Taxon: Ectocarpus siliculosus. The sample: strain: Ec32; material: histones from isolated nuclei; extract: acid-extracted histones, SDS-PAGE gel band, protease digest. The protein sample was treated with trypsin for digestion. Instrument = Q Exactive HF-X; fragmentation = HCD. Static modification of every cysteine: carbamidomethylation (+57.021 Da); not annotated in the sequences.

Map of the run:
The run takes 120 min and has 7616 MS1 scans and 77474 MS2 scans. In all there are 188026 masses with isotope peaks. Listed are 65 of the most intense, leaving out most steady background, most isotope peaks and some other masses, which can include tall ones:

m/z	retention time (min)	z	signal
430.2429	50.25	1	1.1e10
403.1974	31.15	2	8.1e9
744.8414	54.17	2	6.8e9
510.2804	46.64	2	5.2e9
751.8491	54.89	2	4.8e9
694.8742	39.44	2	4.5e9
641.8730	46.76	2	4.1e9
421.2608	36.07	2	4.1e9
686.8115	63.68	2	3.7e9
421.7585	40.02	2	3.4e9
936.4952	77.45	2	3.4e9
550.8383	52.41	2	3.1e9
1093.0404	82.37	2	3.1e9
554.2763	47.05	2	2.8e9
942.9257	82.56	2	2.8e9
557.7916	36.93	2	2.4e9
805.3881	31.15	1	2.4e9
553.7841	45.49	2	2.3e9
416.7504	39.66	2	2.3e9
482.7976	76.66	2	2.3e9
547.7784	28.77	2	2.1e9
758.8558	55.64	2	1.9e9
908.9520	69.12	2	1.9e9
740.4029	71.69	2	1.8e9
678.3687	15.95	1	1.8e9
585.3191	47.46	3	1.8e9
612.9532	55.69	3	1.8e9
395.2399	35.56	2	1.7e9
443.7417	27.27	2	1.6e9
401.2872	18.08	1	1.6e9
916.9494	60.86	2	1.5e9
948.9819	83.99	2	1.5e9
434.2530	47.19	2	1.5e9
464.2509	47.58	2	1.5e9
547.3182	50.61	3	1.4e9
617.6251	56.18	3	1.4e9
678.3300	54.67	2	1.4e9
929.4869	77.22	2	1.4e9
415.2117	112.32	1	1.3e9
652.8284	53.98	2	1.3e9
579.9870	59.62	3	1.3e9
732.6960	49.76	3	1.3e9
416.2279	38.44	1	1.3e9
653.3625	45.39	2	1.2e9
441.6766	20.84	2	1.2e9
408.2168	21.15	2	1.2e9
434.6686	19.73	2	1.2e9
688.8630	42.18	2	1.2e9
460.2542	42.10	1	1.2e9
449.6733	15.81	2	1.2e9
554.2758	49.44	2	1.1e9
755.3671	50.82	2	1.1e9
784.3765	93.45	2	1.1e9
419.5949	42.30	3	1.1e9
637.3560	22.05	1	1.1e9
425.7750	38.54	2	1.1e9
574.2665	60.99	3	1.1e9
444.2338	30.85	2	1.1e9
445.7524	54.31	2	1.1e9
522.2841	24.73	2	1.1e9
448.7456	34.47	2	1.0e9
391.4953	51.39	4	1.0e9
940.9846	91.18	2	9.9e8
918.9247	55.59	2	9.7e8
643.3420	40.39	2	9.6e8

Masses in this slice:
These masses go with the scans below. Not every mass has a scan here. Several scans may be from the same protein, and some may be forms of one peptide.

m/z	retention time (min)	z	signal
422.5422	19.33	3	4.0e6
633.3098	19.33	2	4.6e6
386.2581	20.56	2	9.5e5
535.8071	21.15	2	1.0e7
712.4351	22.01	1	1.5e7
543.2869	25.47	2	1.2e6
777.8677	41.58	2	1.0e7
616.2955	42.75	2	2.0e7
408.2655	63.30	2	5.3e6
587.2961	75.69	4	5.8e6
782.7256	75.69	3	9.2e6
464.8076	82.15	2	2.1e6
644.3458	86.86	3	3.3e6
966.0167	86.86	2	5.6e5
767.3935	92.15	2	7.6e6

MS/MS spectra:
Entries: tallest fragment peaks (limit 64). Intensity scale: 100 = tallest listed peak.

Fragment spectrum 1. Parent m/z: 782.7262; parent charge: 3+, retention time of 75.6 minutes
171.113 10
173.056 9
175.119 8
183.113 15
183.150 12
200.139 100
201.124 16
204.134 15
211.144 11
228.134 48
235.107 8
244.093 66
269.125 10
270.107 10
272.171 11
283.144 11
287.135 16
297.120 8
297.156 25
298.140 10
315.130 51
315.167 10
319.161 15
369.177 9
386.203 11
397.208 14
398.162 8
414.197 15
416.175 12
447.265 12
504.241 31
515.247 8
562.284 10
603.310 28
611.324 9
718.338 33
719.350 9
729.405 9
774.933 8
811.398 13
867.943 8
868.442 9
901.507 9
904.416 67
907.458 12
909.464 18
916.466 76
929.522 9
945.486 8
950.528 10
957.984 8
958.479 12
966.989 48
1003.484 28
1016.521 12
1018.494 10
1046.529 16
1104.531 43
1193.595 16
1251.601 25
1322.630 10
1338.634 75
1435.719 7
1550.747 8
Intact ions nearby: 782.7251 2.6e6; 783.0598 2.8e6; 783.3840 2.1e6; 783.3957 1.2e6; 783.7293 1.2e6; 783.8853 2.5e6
Likeliest peptide: GDAAVTPLADLEFHSFLDKDGK [0.99]
Ion assignments: [(173.06, "b2"), (204.13, "y2"), (244.09, "b3"), (287.14, "a4"), (297.12, "b4-18"), (315.13, "b4"), (319.16, "y3"), (386.20, "a5"), (397.21, "internal PLAD"), (414.20, "b5"), (416.18, "internal DKDG"), (515.25, "b6"), (562.28, "y5"), (719.35, "b14^2"), (811.40, "y14^2"), (867.94, "y15^2"), (868.44, "y15^2 iso1"), (907.46, "y16-18^2"), (909.46, "y8"), (916.47, "y16^2"), (957.98, "y17-18^2"), (958.48, "y17-17^2"), (966.99, "y17^2"), (1016.52, "y18^2"), (1046.53, "y9"), (1193.60, "y10"), (1322.63, "y11"), (1435.72, "y12"), (1550.75, "y13")]
Likely also present: NISFTVWDVGGQDK, charge 2, m/z 783.38; its peaks: b2 228.13, b3 315.17, y5 504.24, y6 603.31, y7 718.34, y8 904.42, y9 1003.48, y10 1104.53, y11 1251.60, y12 1338.63

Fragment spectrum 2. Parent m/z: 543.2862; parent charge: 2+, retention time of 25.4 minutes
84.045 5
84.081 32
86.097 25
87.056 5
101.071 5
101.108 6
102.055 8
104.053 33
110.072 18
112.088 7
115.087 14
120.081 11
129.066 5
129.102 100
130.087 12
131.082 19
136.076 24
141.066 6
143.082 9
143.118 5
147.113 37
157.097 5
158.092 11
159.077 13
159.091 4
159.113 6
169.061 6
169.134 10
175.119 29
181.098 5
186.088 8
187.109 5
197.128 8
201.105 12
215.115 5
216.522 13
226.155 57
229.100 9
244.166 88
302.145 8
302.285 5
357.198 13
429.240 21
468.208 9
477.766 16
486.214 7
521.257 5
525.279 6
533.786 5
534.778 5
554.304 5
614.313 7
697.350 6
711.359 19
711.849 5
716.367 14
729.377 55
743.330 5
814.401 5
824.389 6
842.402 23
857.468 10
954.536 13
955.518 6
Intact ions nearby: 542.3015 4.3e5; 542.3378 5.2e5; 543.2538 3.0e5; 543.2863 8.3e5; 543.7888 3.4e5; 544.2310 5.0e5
Likeliest peptide: MPKPDSSVPK [0.99]
Ion assignments: [(84.08, "immonium K-17"), (101.11, "immonium K"), (104.05, "immonium M"), (129.10, "y1-18"), (130.09, "y1-17"), (147.11, "y1"), (159.11, "internal SV-28"), (169.13, "internal VP-28"), (187.11, "internal SV"), (197.13, "internal VP"), (201.11, "a2"), (226.16, "y2-18"), (229.10, "b2"), (244.17, "y2"), (357.20, "b3"), (429.24, "y8^2"), (477.77, "y9^2"), (534.78, "parent-17^2"), (614.31, "y6-18"), (711.36, "y7-18"), (729.38, "y7"), (743.33, "b7"), (824.39, "b8-18"), (842.40, "b8"), (857.47, "y8"), (954.54, "y9")]

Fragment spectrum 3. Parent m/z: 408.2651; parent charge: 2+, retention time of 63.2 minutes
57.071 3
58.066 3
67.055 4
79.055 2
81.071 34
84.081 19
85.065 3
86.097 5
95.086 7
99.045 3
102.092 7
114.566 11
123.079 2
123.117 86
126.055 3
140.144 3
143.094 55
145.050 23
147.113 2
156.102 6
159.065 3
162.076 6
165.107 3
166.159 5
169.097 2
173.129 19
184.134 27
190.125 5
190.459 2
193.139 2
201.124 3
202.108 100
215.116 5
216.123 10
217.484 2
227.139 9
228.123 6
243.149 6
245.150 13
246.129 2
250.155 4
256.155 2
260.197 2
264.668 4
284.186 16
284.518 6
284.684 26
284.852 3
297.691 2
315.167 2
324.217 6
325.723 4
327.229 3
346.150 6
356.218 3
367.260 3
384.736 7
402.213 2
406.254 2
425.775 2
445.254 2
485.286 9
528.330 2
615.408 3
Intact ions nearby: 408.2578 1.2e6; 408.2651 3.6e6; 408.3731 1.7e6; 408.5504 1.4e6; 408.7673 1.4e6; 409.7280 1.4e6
Likeliest peptide: SLLEIIK [0.55]; alternatively SILELIK [0.25]; alternatively SLIELLK [0.05]
Mass alone cannot separate the I and L versions.
Ion assignments (first sequence): [(84.08, "immonium K-17"), (86.10, "immonium L/I"), (147.11, "y1"), (173.13, "a2"), (201.12, "b2"), (243.15, "y4-17^2"), (260.20, "y2"), (615.41, "y5")]

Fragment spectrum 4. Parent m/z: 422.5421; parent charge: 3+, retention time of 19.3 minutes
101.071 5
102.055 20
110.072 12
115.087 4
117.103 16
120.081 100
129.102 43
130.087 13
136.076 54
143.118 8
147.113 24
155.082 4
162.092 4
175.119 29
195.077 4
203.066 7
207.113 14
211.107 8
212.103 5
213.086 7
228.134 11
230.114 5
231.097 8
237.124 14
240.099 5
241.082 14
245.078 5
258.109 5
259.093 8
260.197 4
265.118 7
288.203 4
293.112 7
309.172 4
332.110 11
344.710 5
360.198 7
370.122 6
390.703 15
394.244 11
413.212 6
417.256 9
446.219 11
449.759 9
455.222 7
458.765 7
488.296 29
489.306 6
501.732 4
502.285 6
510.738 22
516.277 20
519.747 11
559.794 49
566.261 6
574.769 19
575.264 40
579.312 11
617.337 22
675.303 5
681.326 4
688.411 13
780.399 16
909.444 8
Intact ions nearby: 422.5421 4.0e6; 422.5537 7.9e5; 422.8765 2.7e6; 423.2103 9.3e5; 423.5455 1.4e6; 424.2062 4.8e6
Likeliest peptide: VQEEYEANRK [0.99]
Ion assignments: [(101.07, "immonium Q"), (102.06, "immonium E"), (129.10, "y1-18"), (130.09, "y1-17"), (136.08, "immonium Y"), (147.11, "y1"), (211.11, "b2-17"), (228.13, "b2"), (309.17, "y5^2"), (390.70, "y6^2"), (417.26, "y3"), (446.22, "y7-18^2"), (455.22, "y7^2"), (488.30, "y4"), (510.74, "y8-18^2"), (519.75, "y8^2"), (574.77, "y9-18^2"), (575.26, "y9-17^2"), (617.34, "y5"), (780.40, "y6"), (909.44, "y7")]

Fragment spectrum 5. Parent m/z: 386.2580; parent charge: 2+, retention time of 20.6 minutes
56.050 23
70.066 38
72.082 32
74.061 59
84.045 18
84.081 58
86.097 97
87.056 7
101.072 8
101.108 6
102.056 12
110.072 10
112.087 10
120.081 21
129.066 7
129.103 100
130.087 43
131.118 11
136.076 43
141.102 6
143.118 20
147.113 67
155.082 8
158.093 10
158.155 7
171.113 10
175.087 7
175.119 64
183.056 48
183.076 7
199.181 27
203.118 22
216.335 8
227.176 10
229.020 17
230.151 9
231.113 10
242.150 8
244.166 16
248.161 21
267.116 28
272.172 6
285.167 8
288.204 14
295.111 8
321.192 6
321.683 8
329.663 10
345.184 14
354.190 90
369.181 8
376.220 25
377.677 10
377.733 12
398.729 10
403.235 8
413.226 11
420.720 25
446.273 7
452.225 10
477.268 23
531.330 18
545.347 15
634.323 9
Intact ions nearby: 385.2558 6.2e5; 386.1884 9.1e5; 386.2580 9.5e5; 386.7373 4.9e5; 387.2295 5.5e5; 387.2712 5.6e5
Likeliest peptide: none found

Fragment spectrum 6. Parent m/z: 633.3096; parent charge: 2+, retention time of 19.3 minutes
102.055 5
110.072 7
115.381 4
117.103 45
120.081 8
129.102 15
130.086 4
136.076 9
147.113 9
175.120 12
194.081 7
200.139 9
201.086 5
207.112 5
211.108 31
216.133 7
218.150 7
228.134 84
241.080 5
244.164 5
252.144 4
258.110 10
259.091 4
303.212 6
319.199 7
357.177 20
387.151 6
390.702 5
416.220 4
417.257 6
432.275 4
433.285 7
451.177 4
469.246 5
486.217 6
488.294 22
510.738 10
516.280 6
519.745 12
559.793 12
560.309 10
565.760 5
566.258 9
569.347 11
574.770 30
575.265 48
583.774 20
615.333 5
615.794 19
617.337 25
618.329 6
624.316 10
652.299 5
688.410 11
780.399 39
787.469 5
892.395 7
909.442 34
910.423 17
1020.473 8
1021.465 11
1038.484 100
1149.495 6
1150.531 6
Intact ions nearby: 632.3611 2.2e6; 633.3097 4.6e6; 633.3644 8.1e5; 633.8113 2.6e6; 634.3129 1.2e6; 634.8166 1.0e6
The same neutral mass as scan 4, in a different charge state and at about the same time. The peaks in common include scan 4's y1, y3, y4, y5, y6, y6^2, y7 and y8^2.
Likeliest peptide: VQEEYEANRK [0.99]
Ion assignments: [(102.06, "immonium E"), (129.10, "y1-18"), (130.09, "y1-17"), (136.08, "immonium Y"), (147.11, "y1"), (200.14, "a2"), (201.09, "internal EA"), (211.11, "b2-17"), (228.13, "b2"), (241.08, "internal EE-18"), (258.11, "internal QE"), (259.09, "internal EE"), (303.21, "y2"), (357.18, "b3"), (387.15, "internal QEE"), (390.70, "y6^2"), (417.26, "y3"), (486.22, "b4"), (488.29, "y4"), (510.74, "y8-18^2"), (519.75, "y8^2"), (574.77, "y9-18^2"), (575.27, "y9-17^2"), (583.77, "y9^2"), (617.34, "y5"), (780.40, "y6"), (909.44, "y7"), (1020.47, "y8-18"), (1021.47, "y8-17"), (1038.48, "y8")]

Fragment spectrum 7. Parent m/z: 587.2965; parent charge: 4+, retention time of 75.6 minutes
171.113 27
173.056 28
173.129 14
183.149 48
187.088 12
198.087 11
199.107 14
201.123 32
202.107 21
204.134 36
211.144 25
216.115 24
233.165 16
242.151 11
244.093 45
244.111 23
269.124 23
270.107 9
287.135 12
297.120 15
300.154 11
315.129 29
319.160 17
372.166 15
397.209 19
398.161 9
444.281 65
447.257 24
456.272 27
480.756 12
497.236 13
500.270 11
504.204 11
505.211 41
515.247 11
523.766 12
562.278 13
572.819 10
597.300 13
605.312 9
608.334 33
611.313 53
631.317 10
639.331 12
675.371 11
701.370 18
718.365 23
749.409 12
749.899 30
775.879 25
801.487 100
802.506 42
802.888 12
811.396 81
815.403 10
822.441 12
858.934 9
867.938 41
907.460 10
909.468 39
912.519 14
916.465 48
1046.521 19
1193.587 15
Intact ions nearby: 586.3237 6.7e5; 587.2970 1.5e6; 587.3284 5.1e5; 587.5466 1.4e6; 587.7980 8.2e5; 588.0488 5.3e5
Same neutral mass as scan 1, at another charge and at about the same time. Recurring here: scan 1's y3, y5, y8, y9, y10, y14^2, y15^2 and y16^2.
Likeliest peptide: GDAAVTPLADLEFHSFLDKDGK [0.99]
Ion assignments: [(171.11, "internal AV"), (173.06, "b2"), (173.13, "internal VT-28"), (183.15, "internal PL-28"), (199.11, "internal TP"), (201.12, "internal VT"), (204.13, "y2"), (211.14, "internal PL"), (242.15, "internal AAV"), (244.09, "b3"), (287.14, "a4"), (297.12, "b4-18"), (300.15, "internal LAD"), (315.13, "b4"), (319.16, "y3"), (372.17, "internal FHS"), (397.21, "internal PLAD"), (447.26, "y4"), (497.24, "b6-18"), (515.25, "b6"), (523.77, "y9^2"), (562.28, "y5"), (597.30, "y10^2"), (611.31, "y16^3"), (639.33, "internal PLADLE"), (675.37, "y6"), (718.37, "y12^2"), (775.88, "y13^2"), (802.89, "y14-17^2"), (811.40, "y14^2"), (822.44, "y7"), (858.93, "y15-18^2"), (867.94, "y15^2"), (907.46, "y16-18^2"), (909.47, "y8"), (916.47, "y16^2"), (1046.52, "y9"), (1193.59, "y10")]

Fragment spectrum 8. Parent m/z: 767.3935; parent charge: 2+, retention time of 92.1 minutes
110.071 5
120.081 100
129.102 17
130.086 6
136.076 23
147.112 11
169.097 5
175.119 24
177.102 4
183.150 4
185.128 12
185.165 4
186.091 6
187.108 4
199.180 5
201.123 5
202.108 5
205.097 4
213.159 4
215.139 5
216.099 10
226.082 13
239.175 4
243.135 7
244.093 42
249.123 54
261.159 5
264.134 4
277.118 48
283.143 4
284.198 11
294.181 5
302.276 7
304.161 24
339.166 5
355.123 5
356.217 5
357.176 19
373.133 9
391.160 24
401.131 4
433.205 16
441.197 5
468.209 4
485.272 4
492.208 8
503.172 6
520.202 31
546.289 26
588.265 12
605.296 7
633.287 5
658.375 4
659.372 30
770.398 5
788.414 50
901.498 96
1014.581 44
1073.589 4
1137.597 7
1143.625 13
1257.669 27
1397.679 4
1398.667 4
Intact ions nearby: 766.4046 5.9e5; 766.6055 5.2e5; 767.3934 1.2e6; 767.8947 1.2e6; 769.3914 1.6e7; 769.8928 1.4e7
Likeliest peptide: FENEILEILEER [0.99]
Ion assignments: [(120.08, "immonium F"), (175.12, "y1"), (215.14, "internal EI-28"), (216.10, "internal EN-28"), (226.08, "internal EN-18"), (243.14, "internal EI"), (244.09, "internal EN"), (249.12, "a2"), (277.12, "b2"), (304.16, "y2"), (339.17, "internal NEI-18"), (355.12, "internal ENE-18"), (356.22, "internal EIL"), (357.18, "internal NEI"), (373.13, "internal ENE"), (391.16, "b3"), (433.21, "y3"), (492.21, "a4"), (503.17, "b4-17"), (520.20, "b4"), (546.29, "y4"), (605.30, "a5"), (633.29, "b5"), (659.37, "y5"), (770.40, "y6-18"), (788.41, "y6"), (901.50, "y7"), (1014.58, "y8"), (1143.63, "y9"), (1257.67, "y10")]

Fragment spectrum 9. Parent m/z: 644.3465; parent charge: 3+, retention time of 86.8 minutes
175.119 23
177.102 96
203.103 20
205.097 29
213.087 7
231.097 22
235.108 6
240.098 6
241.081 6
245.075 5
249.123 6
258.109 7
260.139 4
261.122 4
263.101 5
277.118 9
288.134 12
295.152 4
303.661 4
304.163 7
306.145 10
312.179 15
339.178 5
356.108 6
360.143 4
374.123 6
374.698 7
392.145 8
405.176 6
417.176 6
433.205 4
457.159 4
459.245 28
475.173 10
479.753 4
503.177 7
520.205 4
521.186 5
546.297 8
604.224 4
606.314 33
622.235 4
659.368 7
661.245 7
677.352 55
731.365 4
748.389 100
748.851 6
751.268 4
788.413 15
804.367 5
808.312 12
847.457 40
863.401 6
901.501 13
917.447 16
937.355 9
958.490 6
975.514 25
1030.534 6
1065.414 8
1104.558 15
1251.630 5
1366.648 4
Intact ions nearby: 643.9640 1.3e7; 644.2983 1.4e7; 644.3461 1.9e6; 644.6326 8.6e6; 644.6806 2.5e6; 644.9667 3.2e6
Against scan 8, this peptide measures about 397.25 Da heavier. The peaks in common include that scan's y1, y2, y3, y4, y5 and y7. Shifted by that mass: that scan's b3 to 788.41 (b7 here), b4 to 917.45 (b8 here), b5 to 1030.53 (b9 here).
Likeliest peptide: IAGRFENEILEILEER [0.90]
Ion assignments: [(175.12, "y1"), (304.16, "y2"), (433.21, "y3"), (546.30, "y4"), (659.37, "y5"), (788.41, "b7"), (901.50, "y7"), (917.45, "b8"), (1030.53, "b9")]
Likely also present: GFTEEDFEQVAAFFHR, charge 3, m/z 643.96; its peaks: b2 205.10, b3 306.15, y2 312.18, y3 459.25, y4 606.31, y5 677.35, y6 748.39, y7 847.46, y8 975.51, y9 1104.56, y10 1251.63

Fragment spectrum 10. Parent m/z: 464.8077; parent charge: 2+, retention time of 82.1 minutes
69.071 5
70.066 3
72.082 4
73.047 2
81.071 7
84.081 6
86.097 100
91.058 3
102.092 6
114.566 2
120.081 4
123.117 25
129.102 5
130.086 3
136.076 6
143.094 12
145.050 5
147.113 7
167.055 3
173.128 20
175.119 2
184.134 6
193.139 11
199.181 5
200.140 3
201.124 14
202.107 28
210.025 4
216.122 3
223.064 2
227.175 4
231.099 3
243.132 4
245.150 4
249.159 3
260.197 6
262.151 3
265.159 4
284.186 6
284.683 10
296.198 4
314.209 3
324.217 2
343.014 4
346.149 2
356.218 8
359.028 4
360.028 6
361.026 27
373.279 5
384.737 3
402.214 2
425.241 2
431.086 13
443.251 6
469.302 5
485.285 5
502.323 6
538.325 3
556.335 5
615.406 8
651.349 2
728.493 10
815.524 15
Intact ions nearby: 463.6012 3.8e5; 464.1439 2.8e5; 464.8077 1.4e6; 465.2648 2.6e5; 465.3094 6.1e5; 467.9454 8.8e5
Likeliest peptide: ISLIELLK [0.99]
Ion assignments: [(84.08, "immonium K-17"), (86.10, "immonium L/I"), (129.10, "y1-18"), (130.09, "y1-17"), (147.11, "y1"), (173.13, "a2"), (199.18, "internal LI-28"), (201.12, "b2"), (227.18, "internal LI"), (243.13, "internal IE"), (260.20, "y2"), (296.20, "b3-18"), (314.21, "b3"), (356.22, "internal LIE"), (373.28, "y3"), (443.25, "internal SLIE"), (469.30, "internal LIEL"), (502.32, "y4"), (538.33, "b5-18"), (556.34, "b5"), (615.41, "y5"), (728.49, "y6"), (815.52, "y7")]

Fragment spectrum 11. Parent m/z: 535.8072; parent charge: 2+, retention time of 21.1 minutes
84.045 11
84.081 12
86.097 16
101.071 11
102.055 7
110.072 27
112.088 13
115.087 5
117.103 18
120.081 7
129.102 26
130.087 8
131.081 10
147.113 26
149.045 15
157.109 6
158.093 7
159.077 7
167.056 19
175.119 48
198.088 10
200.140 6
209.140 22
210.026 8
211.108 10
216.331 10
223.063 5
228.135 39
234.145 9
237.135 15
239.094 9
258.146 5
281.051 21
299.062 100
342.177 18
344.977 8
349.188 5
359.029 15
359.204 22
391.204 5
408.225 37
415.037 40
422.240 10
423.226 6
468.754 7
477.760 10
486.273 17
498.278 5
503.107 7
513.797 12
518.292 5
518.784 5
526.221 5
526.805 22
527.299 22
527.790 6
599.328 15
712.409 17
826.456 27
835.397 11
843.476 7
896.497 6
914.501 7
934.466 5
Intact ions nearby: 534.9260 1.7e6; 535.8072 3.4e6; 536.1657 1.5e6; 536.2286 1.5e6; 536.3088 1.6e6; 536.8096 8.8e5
Likeliest peptide: VQNITRPSR [0.99]
Ion assignments: [(84.05, "immonium Q-17"), (86.10, "immonium L/I"), (101.07, "immonium Q"), (112.09, "immonium R-17"), (157.11, "y1-18"), (158.09, "y1-17"), (175.12, "y1"), (200.14, "a2"), (211.11, "b2-17"), (228.14, "b2"), (342.18, "b3"), (359.20, "y3"), (422.24, "y7^2"), (477.76, "y8-17^2"), (486.27, "y8^2"), (498.28, "y4-17"), (526.81, "parent-18^2"), (527.30, "parent-17^2"), (599.33, "y5-17"), (712.41, "b6"), (826.46, "y7-17"), (843.48, "y7"), (896.50, "b8")]

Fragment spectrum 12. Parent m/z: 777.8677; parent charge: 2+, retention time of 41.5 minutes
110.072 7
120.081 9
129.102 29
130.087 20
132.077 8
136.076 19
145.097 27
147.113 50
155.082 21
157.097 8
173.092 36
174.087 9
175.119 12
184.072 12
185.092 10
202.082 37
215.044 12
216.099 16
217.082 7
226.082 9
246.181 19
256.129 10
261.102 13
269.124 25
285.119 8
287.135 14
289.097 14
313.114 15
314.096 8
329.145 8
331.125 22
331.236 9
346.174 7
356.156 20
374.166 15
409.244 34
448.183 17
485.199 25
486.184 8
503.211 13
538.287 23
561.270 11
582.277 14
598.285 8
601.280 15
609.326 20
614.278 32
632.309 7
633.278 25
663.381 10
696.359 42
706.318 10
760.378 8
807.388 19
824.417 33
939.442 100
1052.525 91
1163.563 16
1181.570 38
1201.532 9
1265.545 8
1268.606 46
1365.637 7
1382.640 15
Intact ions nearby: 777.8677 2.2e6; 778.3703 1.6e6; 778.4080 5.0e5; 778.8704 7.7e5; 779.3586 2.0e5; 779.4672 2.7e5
Likeliest peptide: ATNSELDQSAEYVK [0.99]
Ion assignments: [(129.10, "y1-18"), (130.09, "y1-17"), (136.08, "immonium Y"), (145.10, "a2"), (147.11, "y1"), (155.08, "b2-18"), (173.09, "b2"), (174.09, "internal NS-28"), (184.07, "internal NS-18"), (202.08, "internal NS"), (216.10, "internal TN"), (217.08, "internal SE"), (246.18, "y2"), (269.12, "b3-18"), (287.14, "b3"), (313.11, "internal NSE-18"), (331.13, "internal NSE"), (346.17, "a4"), (356.16, "b4-18"), (374.17, "b4"), (409.24, "y3"), (485.20, "b5-18"), (486.18, "b5-17"), (503.21, "b5"), (538.29, "y4"), (598.29, "b6-18"), (609.33, "y5"), (696.36, "y6"), (807.39, "y7-17"), (824.42, "y7"), (939.44, "y8"), (1052.53, "y9"), (1163.56, "y10-18"), (1181.57, "y10"), (1268.61, "y11"), (1382.64, "y12")]

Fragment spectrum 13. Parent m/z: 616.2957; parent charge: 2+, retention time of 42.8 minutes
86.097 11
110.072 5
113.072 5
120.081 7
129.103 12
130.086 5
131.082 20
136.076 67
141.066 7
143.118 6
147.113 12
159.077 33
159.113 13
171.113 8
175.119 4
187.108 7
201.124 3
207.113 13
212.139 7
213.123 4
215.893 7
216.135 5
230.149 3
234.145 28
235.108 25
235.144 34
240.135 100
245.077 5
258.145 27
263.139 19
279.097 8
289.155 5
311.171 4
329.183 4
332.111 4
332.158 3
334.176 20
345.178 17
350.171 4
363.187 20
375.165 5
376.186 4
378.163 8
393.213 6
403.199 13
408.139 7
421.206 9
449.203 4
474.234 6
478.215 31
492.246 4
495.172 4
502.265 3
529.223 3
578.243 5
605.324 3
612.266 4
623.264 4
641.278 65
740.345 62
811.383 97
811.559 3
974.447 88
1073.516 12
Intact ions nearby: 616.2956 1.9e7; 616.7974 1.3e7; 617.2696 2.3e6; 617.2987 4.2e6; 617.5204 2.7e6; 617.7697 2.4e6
Likeliest peptide: ASVYAVYDESK [0.99]
Ion assignments: [(129.10, "y1-18"), (130.09, "y1-17"), (131.08, "a2"), (136.08, "immonium Y"), (141.07, "b2-18"), (143.12, "internal AV-28"), (147.11, "y1"), (159.08, "b2"), (159.11, "internal SV-28"), (171.11, "internal AV"), (187.11, "internal SV"), (207.11, "internal YA-28"), (216.14, "y2-18"), (230.15, "a3"), (234.15, "y2"), (235.11, "internal YA"), (235.14, "internal VY-28"), (240.14, "b3-18"), (245.08, "internal DE"), (258.15, "b3"), (263.14, "internal VY"), (279.10, "internal YD"), (332.11, "internal DES"), (332.16, "internal SVY-18"), (334.18, "internal VYA"), (345.18, "y3-18"), (350.17, "internal SVY"), (363.19, "y3"), (393.21, "a4"), (403.20, "b4-18"), (408.14, "internal YDE"), (421.21, "b4"), (449.20, "internal AVYD"), (474.23, "b5-18"), (478.22, "y4"), (492.25, "b5"), (495.17, "internal YDES"), (623.26, "y5-18"), (641.28, "y5"), (740.35, "y6"), (811.38, "y7"), (974.45, "y8"), (1073.52, "y9")]

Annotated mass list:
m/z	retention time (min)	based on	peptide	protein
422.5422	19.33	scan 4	VQEEYEANRK	GIY-YIG domain-containing protein (D7G234)
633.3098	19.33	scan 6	VQEEYEANRK	GIY-YIG domain-containing protein (D7G234)
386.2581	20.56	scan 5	unknown	-
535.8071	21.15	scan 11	VQNITRPSR	GIY-YIG domain-containing protein (D7G234)
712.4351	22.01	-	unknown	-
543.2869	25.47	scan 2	MPKPDSSVPK	GIY-YIG domain-containing protein (D7G234)
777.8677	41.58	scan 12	ATNSELDQSAEYVK	GIY-YIG domain-containing protein (D7G234)
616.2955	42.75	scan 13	ASVYAVYDESK	GIY-YIG domain-containing protein (D7G234)
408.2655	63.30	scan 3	SLLEIIK (I or L uncertain)	GIY-YIG domain-containing protein (D7G234)
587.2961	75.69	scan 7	GDAAVTPLADLEFHSFLDKDGK	GIY-YIG domain-containing protein (D7G234)
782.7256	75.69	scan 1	GDAAVTPLADLEFHSFLDKDGK	GIY-YIG domain-containing protein (D7G234)
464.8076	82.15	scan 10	ISLIELLK	a variant or close relative of GIY-YIG domain-containing protein (D7G234)
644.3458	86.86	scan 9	IAGRFENEILEILEER	GIY-YIG domain-containing protein (D7G234)
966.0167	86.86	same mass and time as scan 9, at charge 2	IAGRFENEILEILEER	GIY-YIG domain-containing protein (D7G234)
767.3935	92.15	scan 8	FENEILEILEER	GIY-YIG domain-containing protein (D7G234)

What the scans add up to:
- Scans 1, 2, 3, 4, 6, 7, 8, 9, 10, 11, 12 and 13: 10 peptides of GIY-YIG domain-containing protein (Esi_0462_0010, D7G234) or of its close relatives.